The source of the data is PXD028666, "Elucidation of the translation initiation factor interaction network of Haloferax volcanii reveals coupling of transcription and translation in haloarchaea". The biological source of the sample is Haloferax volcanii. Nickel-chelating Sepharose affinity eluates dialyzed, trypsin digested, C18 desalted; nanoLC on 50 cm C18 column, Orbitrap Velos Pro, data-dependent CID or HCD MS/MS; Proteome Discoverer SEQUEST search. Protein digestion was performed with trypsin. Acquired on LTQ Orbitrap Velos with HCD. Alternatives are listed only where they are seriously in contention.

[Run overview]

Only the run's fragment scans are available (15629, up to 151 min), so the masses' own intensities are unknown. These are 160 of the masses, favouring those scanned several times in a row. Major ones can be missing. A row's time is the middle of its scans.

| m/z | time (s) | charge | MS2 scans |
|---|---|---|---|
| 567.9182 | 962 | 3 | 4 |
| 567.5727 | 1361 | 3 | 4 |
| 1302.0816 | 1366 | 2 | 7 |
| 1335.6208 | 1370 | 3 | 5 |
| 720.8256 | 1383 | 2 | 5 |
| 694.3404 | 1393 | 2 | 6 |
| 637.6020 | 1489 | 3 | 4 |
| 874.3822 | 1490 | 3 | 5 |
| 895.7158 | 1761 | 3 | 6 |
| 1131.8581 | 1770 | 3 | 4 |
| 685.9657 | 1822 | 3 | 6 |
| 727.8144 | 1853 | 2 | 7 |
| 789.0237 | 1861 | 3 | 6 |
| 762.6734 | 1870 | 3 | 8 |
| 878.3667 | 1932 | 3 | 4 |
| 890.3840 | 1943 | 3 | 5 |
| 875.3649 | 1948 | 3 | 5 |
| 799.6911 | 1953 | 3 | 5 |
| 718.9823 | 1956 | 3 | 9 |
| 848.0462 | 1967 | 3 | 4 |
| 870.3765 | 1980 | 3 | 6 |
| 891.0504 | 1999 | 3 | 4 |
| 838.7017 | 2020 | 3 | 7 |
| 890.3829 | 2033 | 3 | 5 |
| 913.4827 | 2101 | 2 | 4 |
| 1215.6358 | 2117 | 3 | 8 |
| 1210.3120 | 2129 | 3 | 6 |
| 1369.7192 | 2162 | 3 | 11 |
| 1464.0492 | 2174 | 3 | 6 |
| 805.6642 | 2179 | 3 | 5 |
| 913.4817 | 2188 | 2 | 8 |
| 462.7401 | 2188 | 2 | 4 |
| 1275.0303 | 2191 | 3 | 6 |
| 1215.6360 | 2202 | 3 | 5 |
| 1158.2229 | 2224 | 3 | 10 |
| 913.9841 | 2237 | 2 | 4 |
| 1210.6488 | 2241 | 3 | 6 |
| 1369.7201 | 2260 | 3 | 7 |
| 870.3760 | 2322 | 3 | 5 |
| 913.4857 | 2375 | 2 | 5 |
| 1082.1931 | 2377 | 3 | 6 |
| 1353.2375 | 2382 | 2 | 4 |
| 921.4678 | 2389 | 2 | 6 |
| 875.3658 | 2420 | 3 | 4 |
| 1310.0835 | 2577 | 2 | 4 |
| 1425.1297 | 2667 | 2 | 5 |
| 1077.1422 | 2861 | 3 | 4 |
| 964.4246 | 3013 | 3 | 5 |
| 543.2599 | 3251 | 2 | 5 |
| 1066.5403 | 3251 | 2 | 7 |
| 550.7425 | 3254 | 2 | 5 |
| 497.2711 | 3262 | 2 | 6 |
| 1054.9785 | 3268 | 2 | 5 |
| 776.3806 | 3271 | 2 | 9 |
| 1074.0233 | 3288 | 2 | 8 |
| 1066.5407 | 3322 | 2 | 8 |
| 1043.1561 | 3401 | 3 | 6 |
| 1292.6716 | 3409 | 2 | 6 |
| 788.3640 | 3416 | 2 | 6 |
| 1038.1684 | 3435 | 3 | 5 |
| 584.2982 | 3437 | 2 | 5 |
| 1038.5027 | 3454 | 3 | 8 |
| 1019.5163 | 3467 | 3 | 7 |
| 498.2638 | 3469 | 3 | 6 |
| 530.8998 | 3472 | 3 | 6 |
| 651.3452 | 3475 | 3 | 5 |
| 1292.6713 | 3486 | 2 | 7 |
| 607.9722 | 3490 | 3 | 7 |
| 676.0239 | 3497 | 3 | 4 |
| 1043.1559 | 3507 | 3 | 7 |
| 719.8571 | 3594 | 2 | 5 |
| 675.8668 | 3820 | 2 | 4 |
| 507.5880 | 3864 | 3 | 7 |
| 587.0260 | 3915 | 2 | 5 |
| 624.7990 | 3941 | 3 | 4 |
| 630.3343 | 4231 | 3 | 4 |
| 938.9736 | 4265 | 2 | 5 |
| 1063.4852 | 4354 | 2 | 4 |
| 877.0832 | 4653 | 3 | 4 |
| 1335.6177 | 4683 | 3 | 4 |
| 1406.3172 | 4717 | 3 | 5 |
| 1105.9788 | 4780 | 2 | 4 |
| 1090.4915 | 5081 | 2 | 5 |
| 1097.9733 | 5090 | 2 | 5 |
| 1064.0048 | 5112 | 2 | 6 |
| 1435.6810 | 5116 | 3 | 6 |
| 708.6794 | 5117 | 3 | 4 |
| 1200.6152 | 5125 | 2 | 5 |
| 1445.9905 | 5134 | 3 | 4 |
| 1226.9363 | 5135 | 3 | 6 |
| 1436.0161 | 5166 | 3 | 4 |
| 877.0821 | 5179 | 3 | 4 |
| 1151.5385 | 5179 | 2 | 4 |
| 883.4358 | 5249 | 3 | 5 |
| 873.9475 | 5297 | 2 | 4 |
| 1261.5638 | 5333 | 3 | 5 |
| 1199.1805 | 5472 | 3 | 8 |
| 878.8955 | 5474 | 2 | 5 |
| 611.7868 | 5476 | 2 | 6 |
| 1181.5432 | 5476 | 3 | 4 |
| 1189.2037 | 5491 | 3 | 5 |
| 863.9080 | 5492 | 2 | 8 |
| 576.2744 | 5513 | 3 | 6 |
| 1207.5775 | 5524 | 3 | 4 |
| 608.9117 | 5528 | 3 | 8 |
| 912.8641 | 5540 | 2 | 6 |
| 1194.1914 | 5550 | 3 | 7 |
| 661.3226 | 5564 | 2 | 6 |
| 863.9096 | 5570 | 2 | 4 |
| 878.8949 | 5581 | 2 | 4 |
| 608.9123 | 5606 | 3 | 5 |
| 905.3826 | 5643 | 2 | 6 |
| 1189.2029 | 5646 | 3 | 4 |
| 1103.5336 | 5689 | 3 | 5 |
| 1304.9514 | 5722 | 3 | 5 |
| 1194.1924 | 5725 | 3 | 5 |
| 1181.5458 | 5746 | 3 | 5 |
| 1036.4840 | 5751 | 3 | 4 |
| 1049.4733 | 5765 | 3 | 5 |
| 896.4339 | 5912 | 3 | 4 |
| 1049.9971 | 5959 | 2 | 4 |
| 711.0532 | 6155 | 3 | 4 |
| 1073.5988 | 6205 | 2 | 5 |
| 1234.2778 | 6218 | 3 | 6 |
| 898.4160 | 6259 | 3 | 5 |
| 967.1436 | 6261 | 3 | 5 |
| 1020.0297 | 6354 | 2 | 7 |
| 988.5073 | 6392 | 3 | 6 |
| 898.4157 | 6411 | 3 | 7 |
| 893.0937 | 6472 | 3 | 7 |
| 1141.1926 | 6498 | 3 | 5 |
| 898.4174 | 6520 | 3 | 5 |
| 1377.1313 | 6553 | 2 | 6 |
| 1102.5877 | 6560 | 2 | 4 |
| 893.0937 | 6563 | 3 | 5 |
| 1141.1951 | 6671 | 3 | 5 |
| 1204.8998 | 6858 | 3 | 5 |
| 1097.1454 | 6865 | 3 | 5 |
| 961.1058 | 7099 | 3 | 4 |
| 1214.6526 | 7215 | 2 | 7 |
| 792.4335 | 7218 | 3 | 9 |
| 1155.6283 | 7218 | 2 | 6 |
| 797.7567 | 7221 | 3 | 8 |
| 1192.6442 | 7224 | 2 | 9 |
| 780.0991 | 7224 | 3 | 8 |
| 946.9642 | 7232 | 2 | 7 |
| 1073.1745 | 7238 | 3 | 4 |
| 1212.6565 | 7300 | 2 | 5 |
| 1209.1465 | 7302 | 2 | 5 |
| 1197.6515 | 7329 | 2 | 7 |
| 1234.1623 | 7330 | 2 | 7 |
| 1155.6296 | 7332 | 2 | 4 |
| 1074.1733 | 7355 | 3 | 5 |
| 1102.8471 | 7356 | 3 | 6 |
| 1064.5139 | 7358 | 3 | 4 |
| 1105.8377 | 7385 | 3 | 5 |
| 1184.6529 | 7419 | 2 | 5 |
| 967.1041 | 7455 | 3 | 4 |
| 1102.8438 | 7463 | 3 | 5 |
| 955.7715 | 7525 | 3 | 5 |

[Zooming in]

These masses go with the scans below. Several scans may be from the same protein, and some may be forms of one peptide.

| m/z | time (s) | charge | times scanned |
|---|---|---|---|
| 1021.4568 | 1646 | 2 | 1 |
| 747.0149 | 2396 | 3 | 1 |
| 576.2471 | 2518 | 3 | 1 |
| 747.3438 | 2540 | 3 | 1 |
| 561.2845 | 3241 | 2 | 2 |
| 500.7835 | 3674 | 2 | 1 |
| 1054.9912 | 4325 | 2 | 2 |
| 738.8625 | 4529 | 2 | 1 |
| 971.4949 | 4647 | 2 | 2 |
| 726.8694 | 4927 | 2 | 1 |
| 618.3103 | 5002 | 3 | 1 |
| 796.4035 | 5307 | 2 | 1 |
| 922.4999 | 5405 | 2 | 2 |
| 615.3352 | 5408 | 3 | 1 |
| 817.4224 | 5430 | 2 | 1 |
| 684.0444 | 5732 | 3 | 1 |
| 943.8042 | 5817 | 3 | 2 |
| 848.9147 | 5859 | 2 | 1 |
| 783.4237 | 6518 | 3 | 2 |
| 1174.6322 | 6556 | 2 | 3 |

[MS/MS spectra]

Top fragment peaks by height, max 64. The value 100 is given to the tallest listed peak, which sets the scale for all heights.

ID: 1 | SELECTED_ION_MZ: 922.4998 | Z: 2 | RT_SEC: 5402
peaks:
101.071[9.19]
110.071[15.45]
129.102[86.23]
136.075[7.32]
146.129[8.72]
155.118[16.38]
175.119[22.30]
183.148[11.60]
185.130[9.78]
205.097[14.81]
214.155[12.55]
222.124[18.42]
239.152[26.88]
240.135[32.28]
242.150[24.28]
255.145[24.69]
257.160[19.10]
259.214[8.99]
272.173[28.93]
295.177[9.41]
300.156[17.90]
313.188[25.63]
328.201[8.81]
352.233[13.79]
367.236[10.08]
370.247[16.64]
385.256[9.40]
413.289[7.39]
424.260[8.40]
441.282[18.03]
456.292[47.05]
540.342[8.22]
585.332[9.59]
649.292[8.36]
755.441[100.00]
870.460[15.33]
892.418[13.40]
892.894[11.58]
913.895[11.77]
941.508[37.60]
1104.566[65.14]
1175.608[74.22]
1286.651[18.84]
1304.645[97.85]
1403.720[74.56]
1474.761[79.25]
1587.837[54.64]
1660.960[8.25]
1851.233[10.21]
Possible identities:
1. KQLAVEAYADAVEALPR 99%
Source protein: Thermosome subunit 3 (cct3, Q9HHA2)
Explained peaks:
| m/z | ion |
|---|---|
| 175.119 | y1 |
| 272.173 | y2 |
| 385.256 | y3 |
| 456.292 | y4 |
| 585.332 | y5 |
| 755.441 | y7 |
| 870.460 | y8 |
| 941.508 | y9 |
| 1104.566 | y10 |
| 1175.608 | y11 |
| 1304.645 | y12 |
| 1403.720 | y13 |
| 1474.761 | y14 |
| 1587.837 | y15 |
| 257.160 | b2 |
| 370.247 | b3 |
| 441.282 | b4 |
| 540.342 | b5 |
| 255.145 | y2-NH3 |
| 1286.651 | y12-H2O |
| 239.152 | b2-H2O |
| 240.135 | b2-NH3 |
| 352.233 | b3-H2O |
| 424.260 | b4-NH3 |
| 413.289 | a4 |
| 185.130 | internal LA |
| 214.155 | internal QL-CO |
| 242.150 | internal QL |
| 300.156 | internal AVE |
| 313.188 | internal QLA |
| 101.071 | immonium Q |
| 136.075 | immonium Y |

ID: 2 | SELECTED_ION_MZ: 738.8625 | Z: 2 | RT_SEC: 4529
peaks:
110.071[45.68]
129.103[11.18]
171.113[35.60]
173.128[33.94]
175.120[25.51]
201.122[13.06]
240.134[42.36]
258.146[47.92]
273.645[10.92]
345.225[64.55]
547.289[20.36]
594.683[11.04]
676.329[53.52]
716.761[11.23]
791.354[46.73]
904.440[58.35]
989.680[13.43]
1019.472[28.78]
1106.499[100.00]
Possible identities:
1. LGSLSDLDESDLGR 99%
Source protein: Thermosome subunit 3 (cct3, Q9HHA2)
Explained peaks:
| m/z | ion |
|---|---|
| 175.120 | y1 |
| 345.225 | y3 |
| 547.289 | y5 |
| 676.329 | y6 |
| 791.354 | y7 |
| 904.440 | y8 |
| 1019.472 | y9 |
| 1106.499 | y10 |
| 171.113 | b2 |
| 258.146 | b3 |
| 240.134 | b3-H2O |
| 173.128 | internal SL-CO |
| 201.122 | internal SL |

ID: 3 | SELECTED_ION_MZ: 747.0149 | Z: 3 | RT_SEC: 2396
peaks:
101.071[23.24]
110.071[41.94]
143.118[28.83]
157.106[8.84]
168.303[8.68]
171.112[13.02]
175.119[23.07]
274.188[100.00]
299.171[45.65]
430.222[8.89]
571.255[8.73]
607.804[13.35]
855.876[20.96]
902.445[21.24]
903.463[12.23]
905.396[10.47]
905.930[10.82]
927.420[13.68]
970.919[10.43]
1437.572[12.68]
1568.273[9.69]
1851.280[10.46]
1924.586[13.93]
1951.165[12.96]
Possible identities:
1. AVQMVHEDDNGVFHRDDVR 90%
Source protein: Thermosome subunit 3 (cct3, Q9HHA2)
Explained peaks:
| m/z | ion |
|---|---|
| 175.119 | y1 |
| 274.188 | y2 |
| 607.804 | y10^2+ |
| 855.876 | y14^2+ |
| 171.112 | b2 |
| 299.171 | b3 |
| 157.106 | y1-H2O |
| 143.118 | a2 |
| 101.071 | immonium Q |
| 110.071 | immonium H |

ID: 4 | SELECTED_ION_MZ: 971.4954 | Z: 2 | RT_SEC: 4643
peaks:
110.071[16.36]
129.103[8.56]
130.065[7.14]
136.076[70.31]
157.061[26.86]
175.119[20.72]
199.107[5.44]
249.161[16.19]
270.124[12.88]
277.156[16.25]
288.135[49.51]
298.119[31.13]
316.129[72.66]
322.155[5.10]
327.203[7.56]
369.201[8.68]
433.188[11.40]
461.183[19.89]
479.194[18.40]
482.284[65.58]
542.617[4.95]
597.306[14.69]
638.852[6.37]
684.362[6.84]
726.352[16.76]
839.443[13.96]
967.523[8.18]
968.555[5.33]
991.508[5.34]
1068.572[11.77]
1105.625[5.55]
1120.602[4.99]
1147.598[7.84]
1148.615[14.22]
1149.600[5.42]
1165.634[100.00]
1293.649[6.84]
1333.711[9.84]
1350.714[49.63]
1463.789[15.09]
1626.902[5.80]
Possible identities:
1. EWYLGQPTKLEDLGHR 99%
Source protein: HTR-like protein (FQA18_08190, A0A558GBG9)
Explained peaks:
| m/z | ion |
|---|---|
| 175.119 | y1 |
| 369.201 | y3 |
| 482.284 | y4 |
| 597.306 | y5 |
| 726.352 | y6 |
| 839.443 | y7 |
| 967.523 | y8 |
| 1068.572 | y9 |
| 1165.634 | y10 |
| 1350.714 | y12 |
| 1463.789 | y13 |
| 316.129 | b2 |
| 479.194 | b3 |
| 1148.615 | y10-NH3 |
| 1333.711 | y12-NH3 |
| 298.119 | b2-H2O |
| 461.183 | b3-H2O |
| 288.135 | a2 |
| 199.107 | internal PT |
| 249.161 | internal YL-CO |
| 277.156 | internal YL |
| 327.203 | internal PTK |
| 110.071 | immonium H |
| 136.076 | immonium Y |

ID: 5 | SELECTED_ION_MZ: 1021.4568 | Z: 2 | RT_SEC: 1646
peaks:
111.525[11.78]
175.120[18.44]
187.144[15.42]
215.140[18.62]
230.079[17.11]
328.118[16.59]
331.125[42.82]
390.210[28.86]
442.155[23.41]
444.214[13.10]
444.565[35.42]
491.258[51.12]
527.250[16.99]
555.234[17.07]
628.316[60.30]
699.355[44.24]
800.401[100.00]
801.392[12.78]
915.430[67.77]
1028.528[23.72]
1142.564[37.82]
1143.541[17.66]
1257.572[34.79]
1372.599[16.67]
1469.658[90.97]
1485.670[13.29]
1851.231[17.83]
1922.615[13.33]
Possible identities:
1. LTGGDEPDDNLDTAHTTNR 99%
Source protein: Tubulin-like protein CetZ1 (cetZ1, D4GVD7)
Explained peaks:
| m/z | ion |
|---|---|
| 175.120 | y1 |
| 390.210 | y3 |
| 491.258 | y4 |
| 628.316 | y5 |
| 699.355 | y6 |
| 800.401 | y7 |
| 915.430 | y8 |
| 1028.528 | y9 |
| 1142.564 | y10 |
| 1257.572 | y11 |
| 1372.599 | y12 |
| 1469.658 | y13 |
| 215.140 | b2 |
| 444.214 | b5 |
| 555.234 | b6-H2O |
| 187.144 | a2 |
| 230.079 | internal DN |
| 331.125 | internal TGGD |
| 442.155 | internal PDDN |

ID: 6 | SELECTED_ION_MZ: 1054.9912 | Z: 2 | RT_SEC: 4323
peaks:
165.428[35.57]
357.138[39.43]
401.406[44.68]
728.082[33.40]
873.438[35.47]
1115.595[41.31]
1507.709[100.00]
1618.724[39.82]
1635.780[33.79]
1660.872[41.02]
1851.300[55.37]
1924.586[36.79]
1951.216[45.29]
Possible identities:
1. TGESVQGGYDEINEEIVNR 60%
Source protein: Tubulin-like protein CetZ1 (cetZ1, D4GVD7), if the peptide is right
Explained peaks:
| m/z | ion |
|---|---|
| 873.438 | y7 |
| 1507.709 | y13 |
| 1635.780 | y14 |
| 1618.724 | y14-NH3 |
| 357.138 | b4-H2O |

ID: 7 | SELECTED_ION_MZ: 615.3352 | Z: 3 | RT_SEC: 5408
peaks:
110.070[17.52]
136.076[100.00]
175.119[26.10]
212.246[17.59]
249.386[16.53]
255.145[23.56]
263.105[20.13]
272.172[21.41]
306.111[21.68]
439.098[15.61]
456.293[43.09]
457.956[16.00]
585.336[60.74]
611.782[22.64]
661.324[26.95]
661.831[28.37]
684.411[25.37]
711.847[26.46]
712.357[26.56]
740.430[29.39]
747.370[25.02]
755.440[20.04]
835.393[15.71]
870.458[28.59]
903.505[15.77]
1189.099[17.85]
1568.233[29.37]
The same neutral mass as scan 1, at another charge and at about the same time. Recurring here: that scan's y1, y2, y4, y5 and y7.
Possible identities:
1. KQLAVEAYADAVEALPR 99%
Source protein: Thermosome subunit 3 (cct3, Q9HHA2)
Explained peaks:
| m/z | ion |
|---|---|
| 175.119 | y1 |
| 272.172 | y2 |
| 456.293 | y4 |
| 585.336 | y5 |
| 755.440 | y7 |
| 740.430 | b7 |
| 255.145 | y2-NH3 |
| 136.076 | immonium Y |

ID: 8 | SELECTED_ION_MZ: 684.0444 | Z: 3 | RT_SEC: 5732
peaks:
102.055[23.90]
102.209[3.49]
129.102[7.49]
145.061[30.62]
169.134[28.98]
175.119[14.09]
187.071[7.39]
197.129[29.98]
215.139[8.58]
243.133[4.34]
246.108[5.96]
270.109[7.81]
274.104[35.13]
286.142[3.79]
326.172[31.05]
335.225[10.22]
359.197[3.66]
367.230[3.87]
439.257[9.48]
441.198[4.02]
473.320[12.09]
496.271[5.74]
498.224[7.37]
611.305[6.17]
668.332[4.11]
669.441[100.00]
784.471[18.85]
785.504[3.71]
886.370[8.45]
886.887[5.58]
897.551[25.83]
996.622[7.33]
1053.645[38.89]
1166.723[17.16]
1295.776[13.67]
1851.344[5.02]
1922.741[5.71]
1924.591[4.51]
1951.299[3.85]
Possible identities:
1. SGEIGDPVELGVIDPVAVKR 99%
Source protein: Thermosome subunit 3 (cct3, Q9HHA2)
Explained peaks:
| m/z | ion |
|---|---|
| 175.119 | y1 |
| 473.320 | y4 |
| 669.441 | y6 |
| 335.225 | y6^2+ |
| 784.471 | y7 |
| 897.551 | y8 |
| 996.622 | y9 |
| 1053.645 | y10 |
| 1166.723 | y11 |
| 1295.776 | y12 |
| 145.061 | b2 |
| 274.104 | b3 |
| 246.108 | a3 |
| 169.134 | internal PV-CO |
| 187.071 | internal GE |
| 197.129 | internal PV |
| 215.139 | internal EI-CO |
| 243.133 | internal EI |
| 270.109 | internal GDP |
| 286.142 | internal IGD |
| 326.172 | internal PVE |
| 439.257 | internal PVEL |
| 441.198 | internal DPVE |
| 102.055 | immonium E |

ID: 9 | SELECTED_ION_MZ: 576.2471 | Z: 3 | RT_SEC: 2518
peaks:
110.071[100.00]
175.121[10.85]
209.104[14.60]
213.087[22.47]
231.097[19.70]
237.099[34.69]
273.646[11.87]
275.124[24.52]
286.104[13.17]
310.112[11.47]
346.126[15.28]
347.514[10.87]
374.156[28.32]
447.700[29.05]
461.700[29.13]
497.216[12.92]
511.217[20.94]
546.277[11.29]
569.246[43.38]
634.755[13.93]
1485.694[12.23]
Possible identities: no reliable match

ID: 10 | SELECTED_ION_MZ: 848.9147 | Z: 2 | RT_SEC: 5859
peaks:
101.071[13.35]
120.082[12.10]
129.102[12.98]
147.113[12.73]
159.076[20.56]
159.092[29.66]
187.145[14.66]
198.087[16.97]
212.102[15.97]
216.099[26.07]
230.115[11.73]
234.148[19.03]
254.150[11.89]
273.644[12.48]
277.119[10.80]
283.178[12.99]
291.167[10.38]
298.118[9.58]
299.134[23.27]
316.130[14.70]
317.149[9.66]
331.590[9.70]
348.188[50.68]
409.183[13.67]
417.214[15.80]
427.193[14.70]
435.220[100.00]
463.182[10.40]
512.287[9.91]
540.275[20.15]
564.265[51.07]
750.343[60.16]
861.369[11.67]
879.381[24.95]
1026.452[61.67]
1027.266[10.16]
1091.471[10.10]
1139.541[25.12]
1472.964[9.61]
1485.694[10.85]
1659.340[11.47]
Possible identities:
1. GATGGTLLFEWESGGSK 99%
Source protein: HTR-like protein (FQA18_08190, A0A558GBG9)
Explained peaks:
| m/z | ion |
|---|---|
| 147.113 | y1 |
| 234.148 | y2 |
| 291.167 | y3 |
| 348.188 | y4 |
| 435.220 | y5 |
| 564.265 | y6 |
| 750.343 | y7 |
| 879.381 | y8 |
| 1026.452 | y9 |
| 1139.541 | y10 |
| 230.115 | b3 |
| 129.102 | y1-H2O |
| 417.214 | y5-H2O |
| 861.369 | y8-H2O |
| 212.102 | b3-H2O |
| 427.193 | b6-H2O |
| 540.275 | b7-H2O |
| 101.071 | a2 |
| 159.076 | internal TG |
| 198.087 | internal TGG-H2O |
| 216.099 | internal TGG |
| 277.119 | internal FE |
| 298.118 | internal EW-H2O |
| 316.130 | internal EW |
| 317.149 | internal TGGT |
| 120.082 | immonium F |
| 159.092 | immonium W |

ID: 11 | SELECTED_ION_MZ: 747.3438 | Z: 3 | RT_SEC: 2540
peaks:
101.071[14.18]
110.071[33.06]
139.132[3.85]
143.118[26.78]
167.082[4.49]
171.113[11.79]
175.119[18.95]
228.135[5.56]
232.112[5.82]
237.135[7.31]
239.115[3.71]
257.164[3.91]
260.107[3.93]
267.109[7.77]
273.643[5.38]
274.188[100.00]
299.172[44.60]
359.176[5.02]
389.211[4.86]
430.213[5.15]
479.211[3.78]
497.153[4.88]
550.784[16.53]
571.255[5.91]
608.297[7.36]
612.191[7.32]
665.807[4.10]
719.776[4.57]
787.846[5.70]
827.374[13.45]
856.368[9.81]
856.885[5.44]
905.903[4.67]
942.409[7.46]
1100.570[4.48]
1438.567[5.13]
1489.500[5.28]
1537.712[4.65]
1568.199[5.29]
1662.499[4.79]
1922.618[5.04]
Against scan 3, the neutral mass is about 0.99 Da heavier. Shared peaks include that scan's b2, b3, y1 and y2. Moved by the same mass, divided by the ion's charge: scan 3's y10^2+ to 608.297, y14^2+ to 856.368.
Possible identities:
1. AVQMVHEDDN[+0.9840]GVFHRDDVR 99%
Source protein: Thermosome subunit 3 (cct3, Q9HHA2)
Explained peaks:
| m/z | ion |
|---|---|
| 175.119 | y1 |
| 274.188 | y2 |
| 389.211 | y3 |
| 1100.570 | y9 |
| 550.784 | y9^2+ |
| 608.297 | y10^2+ |
| 665.807 | y11^2+ |
| 787.846 | y13^2+ |
| 856.368 | y14^2+ |
| 905.903 | y15^2+ |
| 171.113 | b2 |
| 299.172 | b3 |
| 430.213 | b4 |
| 257.164 | y2-NH3 |
| 143.118 | a2 |
| 228.135 | internal VQ |
| 232.112 | internal QM-CO |
| 237.135 | internal VH |
| 239.115 | internal HE-CO |
| 260.107 | internal QM |
| 267.109 | internal HE |
| 359.176 | internal VQM |
| 101.071 | immonium Q |
| 110.071 | immonium H |

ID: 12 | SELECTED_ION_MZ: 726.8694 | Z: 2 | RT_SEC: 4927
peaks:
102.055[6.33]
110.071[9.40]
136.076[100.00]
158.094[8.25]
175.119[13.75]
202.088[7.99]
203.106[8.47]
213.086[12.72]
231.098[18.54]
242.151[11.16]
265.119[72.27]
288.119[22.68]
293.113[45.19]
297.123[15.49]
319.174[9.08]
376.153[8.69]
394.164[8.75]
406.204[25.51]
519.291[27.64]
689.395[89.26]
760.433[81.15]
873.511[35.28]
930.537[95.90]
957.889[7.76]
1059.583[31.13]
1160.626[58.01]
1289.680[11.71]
Possible identities:
1. YETEGLAGIISSGR 99%
Source protein: Thermosome subunit 3 (cct3, Q9HHA2)
Explained peaks:
| m/z | ion |
|---|---|
| 175.119 | y1 |
| 319.174 | y3 |
| 406.204 | y4 |
| 519.291 | y5 |
| 689.395 | y7 |
| 760.433 | y8 |
| 873.511 | y9 |
| 930.537 | y10 |
| 1059.583 | y11 |
| 1160.626 | y12 |
| 1289.680 | y13 |
| 293.113 | b2 |
| 394.164 | b3 |
| 158.094 | y1-NH3 |
| 376.153 | b3-H2O |
| 265.119 | a2 |
| 213.086 | internal ET-H2O |
| 231.098 | internal ET |
| 242.151 | internal GLA |
| 288.119 | internal TEG |
| 102.055 | immonium E |
| 136.076 | immonium Y |

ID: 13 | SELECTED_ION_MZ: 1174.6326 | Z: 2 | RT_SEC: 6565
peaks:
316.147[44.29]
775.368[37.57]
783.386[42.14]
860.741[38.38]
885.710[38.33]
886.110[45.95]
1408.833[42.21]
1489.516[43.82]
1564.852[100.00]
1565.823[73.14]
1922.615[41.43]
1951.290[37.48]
Possible identities:
1. LDSIIGGGAPPGNVVLLAGESGAGAR 60%
Source protein: HTR-like protein (FQA18_08190, A0A558GBG9), if the peptide is right
Explained peaks:
| m/z | ion |
|---|---|
| 775.368 | y9 |
| 1564.852 | y17 |
| 316.147 | b3 |

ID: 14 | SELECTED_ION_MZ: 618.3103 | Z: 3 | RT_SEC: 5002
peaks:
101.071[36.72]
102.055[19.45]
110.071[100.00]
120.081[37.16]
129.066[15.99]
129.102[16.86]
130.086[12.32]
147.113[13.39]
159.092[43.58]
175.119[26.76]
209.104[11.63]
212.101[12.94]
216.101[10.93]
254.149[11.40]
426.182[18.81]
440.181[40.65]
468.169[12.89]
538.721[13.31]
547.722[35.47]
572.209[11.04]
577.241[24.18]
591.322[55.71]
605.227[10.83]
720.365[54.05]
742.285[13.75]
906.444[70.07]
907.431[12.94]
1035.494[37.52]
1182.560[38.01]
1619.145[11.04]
Against scan 10, this peptide measures about 156.09 Da heavier. Moved by the same mass: scan 10's y5 to 591.322 (y6 here), y6 to 720.365 (y7 here), y7 to 906.444 (y8 here), y8 to 1035.494 (y9 here), y9 to 1182.560 (y10 here).
Possible identities:
1. GATGGTLLFEWESGGSKR 90%
Source protein: HTR-like protein (FQA18_08190, A0A558GBG9)
Explained peaks:
| m/z | ion |
|---|---|
| 175.119 | y1 |
| 591.322 | y6 |
| 720.365 | y7 |
| 906.444 | y8 |
| 1035.494 | y9 |
| 1182.560 | y10 |
| 129.066 | b2 |
| 212.101 | b3-H2O |
| 101.071 | a2 |
| 102.055 | immonium E |
| 120.081 | immonium F |
| 159.092 | immonium W |

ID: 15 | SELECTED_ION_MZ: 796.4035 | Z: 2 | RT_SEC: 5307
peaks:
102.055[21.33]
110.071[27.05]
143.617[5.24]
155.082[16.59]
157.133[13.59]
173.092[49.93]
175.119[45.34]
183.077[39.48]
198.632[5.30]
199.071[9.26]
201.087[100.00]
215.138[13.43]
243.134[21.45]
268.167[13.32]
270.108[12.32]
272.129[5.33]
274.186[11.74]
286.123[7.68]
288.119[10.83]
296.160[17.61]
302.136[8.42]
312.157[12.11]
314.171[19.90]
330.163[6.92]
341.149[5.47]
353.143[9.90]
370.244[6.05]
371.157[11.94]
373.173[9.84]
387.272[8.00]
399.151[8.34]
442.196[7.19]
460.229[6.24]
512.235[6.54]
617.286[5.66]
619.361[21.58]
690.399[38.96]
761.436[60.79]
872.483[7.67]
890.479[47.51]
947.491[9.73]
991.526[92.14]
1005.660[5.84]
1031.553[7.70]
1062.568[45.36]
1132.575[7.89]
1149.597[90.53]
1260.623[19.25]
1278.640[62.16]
Possible identities:
1. EAIESATEAATMIVR 99%
Source protein: Thermosome subunit 3 (cct3, Q9HHA2)
Explained peaks:
| m/z | ion |
|---|---|
| 175.119 | y1 |
| 274.186 | y2 |
| 387.272 | y3 |
| 619.361 | y5 |
| 690.399 | y6 |
| 761.436 | y7 |
| 890.479 | y8 |
| 991.526 | y9 |
| 1062.568 | y10 |
| 1149.597 | y11 |
| 1278.640 | y12 |
| 201.087 | b2 |
| 314.171 | b3 |
| 370.244 | y3-NH3 |
| 1132.575 | y11-NH3 |
| 1260.623 | y12-H2O |
| 183.077 | b2-H2O |
| 296.160 | b3-H2O |
| 512.235 | b5-H2O |
| 102.055 | a1 |
| 173.092 | a2 |
| 215.138 | internal IE-CO |
| 243.134 | internal IE |
| 270.108 | internal ESA-H2O |
| 288.119 | internal ESA |
| 302.136 | internal ATE |
| 373.173 | internal ATEA |

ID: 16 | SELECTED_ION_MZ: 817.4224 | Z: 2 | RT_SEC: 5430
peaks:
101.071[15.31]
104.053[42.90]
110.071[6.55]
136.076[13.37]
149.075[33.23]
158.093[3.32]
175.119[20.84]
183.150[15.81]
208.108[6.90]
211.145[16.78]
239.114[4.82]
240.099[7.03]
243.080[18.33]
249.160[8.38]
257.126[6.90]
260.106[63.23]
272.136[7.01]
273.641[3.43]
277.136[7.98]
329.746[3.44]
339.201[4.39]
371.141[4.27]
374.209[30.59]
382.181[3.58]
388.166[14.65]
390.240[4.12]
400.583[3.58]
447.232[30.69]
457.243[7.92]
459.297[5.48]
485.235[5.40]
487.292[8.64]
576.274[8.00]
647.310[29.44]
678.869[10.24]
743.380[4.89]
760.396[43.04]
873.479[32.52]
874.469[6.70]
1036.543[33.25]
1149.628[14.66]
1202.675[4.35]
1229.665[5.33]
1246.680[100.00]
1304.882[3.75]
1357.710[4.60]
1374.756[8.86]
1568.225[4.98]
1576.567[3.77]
Possible identities:
1. MQQPLYILAEGTNR 99%
Source protein: Thermosome subunit 3 (cct3, Q9HHA2)
Explained peaks:
| m/z | ion |
|---|---|
| 175.119 | y1 |
| 447.232 | y4 |
| 576.274 | y5 |
| 647.310 | y6 |
| 760.396 | y7 |
| 873.479 | y8 |
| 1036.543 | y9 |
| 1149.628 | y10 |
| 1246.680 | y11 |
| 260.106 | b2 |
| 388.166 | b3 |
| 158.093 | y1-NH3 |
| 272.136 | y2-NH3 |
| 1229.665 | y11-NH3 |
| 1357.710 | y12-NH3 |
| 678.869 | y12-H2O^2+ |
| 243.080 | b2-NH3 |
| 371.141 | b3-NH3 |
| 183.150 | internal PL-CO |
| 211.145 | internal PL |
| 257.126 | internal QQ |
| 339.201 | internal QPL |
| 374.209 | internal PLY |
| 390.240 | internal LYI |
| 487.292 | internal PLYI |
| 101.071 | immonium Q |
| 104.053 | immonium M |
| 136.076 | immonium Y |

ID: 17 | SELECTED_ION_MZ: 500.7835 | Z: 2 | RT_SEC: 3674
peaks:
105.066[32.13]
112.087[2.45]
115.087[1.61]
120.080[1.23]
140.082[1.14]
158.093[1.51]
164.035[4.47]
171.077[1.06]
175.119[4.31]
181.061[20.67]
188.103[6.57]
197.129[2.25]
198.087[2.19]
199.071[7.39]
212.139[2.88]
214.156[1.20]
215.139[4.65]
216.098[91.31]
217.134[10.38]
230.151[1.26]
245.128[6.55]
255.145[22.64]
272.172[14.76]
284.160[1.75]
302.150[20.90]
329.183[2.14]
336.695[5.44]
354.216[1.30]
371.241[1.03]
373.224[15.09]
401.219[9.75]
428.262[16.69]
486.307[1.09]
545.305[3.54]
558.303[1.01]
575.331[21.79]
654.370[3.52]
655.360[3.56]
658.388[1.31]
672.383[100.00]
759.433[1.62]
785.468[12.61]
Possible identities:
1. SQIPFGVPR 99%
Source protein: HTR-like protein (FQA18_08190, A0A558GBG9)
Explained peaks:
| m/z | ion |
|---|---|
| 175.119 | y1 |
| 272.172 | y2 |
| 371.241 | y3 |
| 428.262 | y4 |
| 575.331 | y5 |
| 672.383 | y6 |
| 336.695 | y6^2+ |
| 785.468 | y7 |
| 216.098 | b2 |
| 329.183 | b3 |
| 158.093 | y1-NH3 |
| 255.145 | y2-NH3 |
| 354.216 | y3-NH3 |
| 558.303 | y5-NH3 |
| 655.360 | y6-NH3 |
| 198.087 | b2-H2O |
| 199.071 | b2-NH3 |
| 188.103 | a2 |
| 197.129 | internal VP |
| 217.134 | internal PF-CO |
| 245.128 | internal PF |
| 302.150 | internal PFG |
| 401.219 | internal PFGV |
| 112.087 | immonium R-NH3 |
| 120.080 | immonium F |

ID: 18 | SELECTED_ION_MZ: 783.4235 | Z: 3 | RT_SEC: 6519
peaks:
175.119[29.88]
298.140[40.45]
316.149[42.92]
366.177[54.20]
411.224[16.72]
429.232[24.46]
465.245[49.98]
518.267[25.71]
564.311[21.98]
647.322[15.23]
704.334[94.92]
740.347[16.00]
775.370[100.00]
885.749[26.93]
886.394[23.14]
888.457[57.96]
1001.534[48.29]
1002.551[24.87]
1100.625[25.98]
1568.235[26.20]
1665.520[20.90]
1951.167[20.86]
Possible identities:
1. LDSIIGGGAPPGNVVLLAGESGAGAR 90%
Source protein: HTR-like protein (FQA18_08190, A0A558GBG9)
Explained peaks:
| m/z | ion |
|---|---|
| 175.119 | y1 |
| 518.267 | y6 |
| 647.322 | y7 |
| 704.334 | y8 |
| 775.370 | y9 |
| 888.457 | y10 |
| 1001.534 | y11 |
| 1100.625 | y12 |
| 316.149 | b3 |
| 429.232 | b4 |
| 298.140 | b3-H2O |
| 411.224 | b4-H2O |
| 366.177 | internal PPGN |
| 465.245 | internal PPGNV |
| 564.311 | internal PPGNVV |

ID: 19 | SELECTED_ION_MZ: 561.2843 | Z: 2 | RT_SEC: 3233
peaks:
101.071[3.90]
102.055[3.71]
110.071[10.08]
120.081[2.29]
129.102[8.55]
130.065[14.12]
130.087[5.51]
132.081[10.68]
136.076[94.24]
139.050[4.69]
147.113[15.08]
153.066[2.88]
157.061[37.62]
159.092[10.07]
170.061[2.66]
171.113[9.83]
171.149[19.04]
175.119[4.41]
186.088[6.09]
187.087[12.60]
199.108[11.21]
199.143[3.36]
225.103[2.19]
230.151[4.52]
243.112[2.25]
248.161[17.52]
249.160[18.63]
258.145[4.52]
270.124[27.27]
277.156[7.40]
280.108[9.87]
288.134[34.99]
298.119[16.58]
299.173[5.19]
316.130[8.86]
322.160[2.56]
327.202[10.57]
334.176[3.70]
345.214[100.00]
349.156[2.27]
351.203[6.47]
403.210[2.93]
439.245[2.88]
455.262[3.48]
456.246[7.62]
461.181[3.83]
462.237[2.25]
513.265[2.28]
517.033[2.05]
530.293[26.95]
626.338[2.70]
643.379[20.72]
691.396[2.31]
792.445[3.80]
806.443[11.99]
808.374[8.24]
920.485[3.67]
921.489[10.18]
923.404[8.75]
Against scan 4, this peptide measures about 820.42 Da lighter. Shared peaks include that scan's b2. Shifted by that mass: that scan's y10 to 345.214 (y3 here), y12 to 530.293 (y5 here), y13 to 643.379 (y6 here).
Possible identities:
1. EWYLGQPTK 99%
Source protein: HTR-like protein (FQA18_08190, A0A558GBG9)
Explained peaks:
| m/z | ion |
|---|---|
| 147.113 | y1 |
| 248.161 | y2 |
| 345.214 | y3 |
| 530.293 | y5 |
| 643.379 | y6 |
| 806.443 | y7 |
| 316.130 | b2 |
| 129.102 | y1-H2O |
| 130.087 | y1-NH3 |
| 230.151 | y2-H2O |
| 327.202 | y3-H2O |
| 455.262 | y4-H2O |
| 456.246 | y4-NH3 |
| 513.265 | y5-NH3 |
| 298.119 | b2-H2O |
| 461.181 | b3-H2O |
| 102.055 | a1 |
| 288.134 | a2 |
| 171.113 | internal LG |
| 186.088 | internal GQ |
| 199.108 | internal PT |
| 249.160 | internal YL-CO |
| 277.156 | internal YL |
| 299.173 | internal LGQ |
| 334.176 | internal YLG |
| 462.237 | internal YLGQ |
| 101.071 | immonium Q |
| 136.076 | immonium Y |
| 159.092 | immonium W |

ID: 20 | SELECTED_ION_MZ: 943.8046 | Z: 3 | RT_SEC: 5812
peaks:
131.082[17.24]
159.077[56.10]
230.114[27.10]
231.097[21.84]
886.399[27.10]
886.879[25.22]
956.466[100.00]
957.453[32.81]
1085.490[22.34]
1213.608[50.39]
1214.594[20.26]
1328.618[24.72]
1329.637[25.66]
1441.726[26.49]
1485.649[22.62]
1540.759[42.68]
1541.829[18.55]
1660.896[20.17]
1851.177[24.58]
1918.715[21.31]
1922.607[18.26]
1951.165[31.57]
Possible identities:
1. TGASSSATELVEGVVLDKEPVNENMPR 90%
Source protein: Thermosome subunit 3 (cct3, Q9HHA2)
Explained peaks:
| m/z | ion |
|---|---|
| 956.466 | y8 |
| 1085.490 | y9 |
| 1213.608 | y10 |
| 1328.618 | y11 |
| 1441.726 | y12 |
| 1540.759 | y13 |
| 159.077 | b2 |
| 230.114 | b3 |
| 131.082 | a2 |
| 231.097 | internal TE |

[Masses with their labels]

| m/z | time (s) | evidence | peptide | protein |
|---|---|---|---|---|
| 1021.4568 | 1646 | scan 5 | LTGGDEPDDNLDTAHTTNR | cetZ1 |
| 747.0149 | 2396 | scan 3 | AVQMVHEDDNGVFHRDDVR | cct3 |
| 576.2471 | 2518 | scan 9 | no label | - |
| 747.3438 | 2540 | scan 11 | AVQMVHEDDN[+0.9840]GVFHRDDVR | cct3 |
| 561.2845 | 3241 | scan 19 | EWYLGQPTK | HTR-like protein (A0A558GBG9) |
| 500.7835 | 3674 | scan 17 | SQIPFGVPR | HTR-like protein (A0A558GBG9) |
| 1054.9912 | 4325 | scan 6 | TGESVQGGYDEINEEIVNR (uncertain) | cetZ1, if the peptide is right |
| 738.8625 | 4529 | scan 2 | LGSLSDLDESDLGR | cct3 |
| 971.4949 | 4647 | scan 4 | EWYLGQPTKLEDLGHR | HTR-like protein (A0A558GBG9) |
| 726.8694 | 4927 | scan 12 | YETEGLAGIISSGR | cct3 |
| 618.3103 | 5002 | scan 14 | GATGGTLLFEWESGGSKR | HTR-like protein (A0A558GBG9) |
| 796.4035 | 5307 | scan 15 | EAIESATEAATMIVR | cct3 |
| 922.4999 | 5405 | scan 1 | KQLAVEAYADAVEALPR | cct3 |
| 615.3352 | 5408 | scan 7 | KQLAVEAYADAVEALPR | cct3 |
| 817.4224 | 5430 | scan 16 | MQQPLYILAEGTNR | cct3 |
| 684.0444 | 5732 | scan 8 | SGEIGDPVELGVIDPVAVKR | cct3 |
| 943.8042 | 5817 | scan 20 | TGASSSATELVEGVVLDKEPVNENMPR | cct3 |
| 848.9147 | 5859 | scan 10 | GATGGTLLFEWESGGSK | HTR-like protein (A0A558GBG9) |
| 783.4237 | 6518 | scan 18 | LDSIIGGGAPPGNVVLLAGESGAGAR | HTR-like protein (A0A558GBG9) |
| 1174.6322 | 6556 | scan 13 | LDSIIGGGAPPGNVVLLAGESGAGAR (uncertain) | HTR-like protein (A0A558GBG9), if the peptide is right |

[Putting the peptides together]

- Scans 1, 2, 3, 7, 8, 11, 12, 15, 16 and 20: 8 peptides of Thermosome subunit 3 (cct3, Q9HHA2). These scans cover residues 5-18, 181-199, 204-230, 331-344, 431-447 and 468-516 of its 524 residues.
- Scans 4, 10, 14, 17, 18 and 19: 6 peptides of HTR-like protein (FQA18_08190, A0A558GBG9). These scans cover residues 2-36, 123-138 and 219-236 of its 278 residues. Scan 13 may belong here too.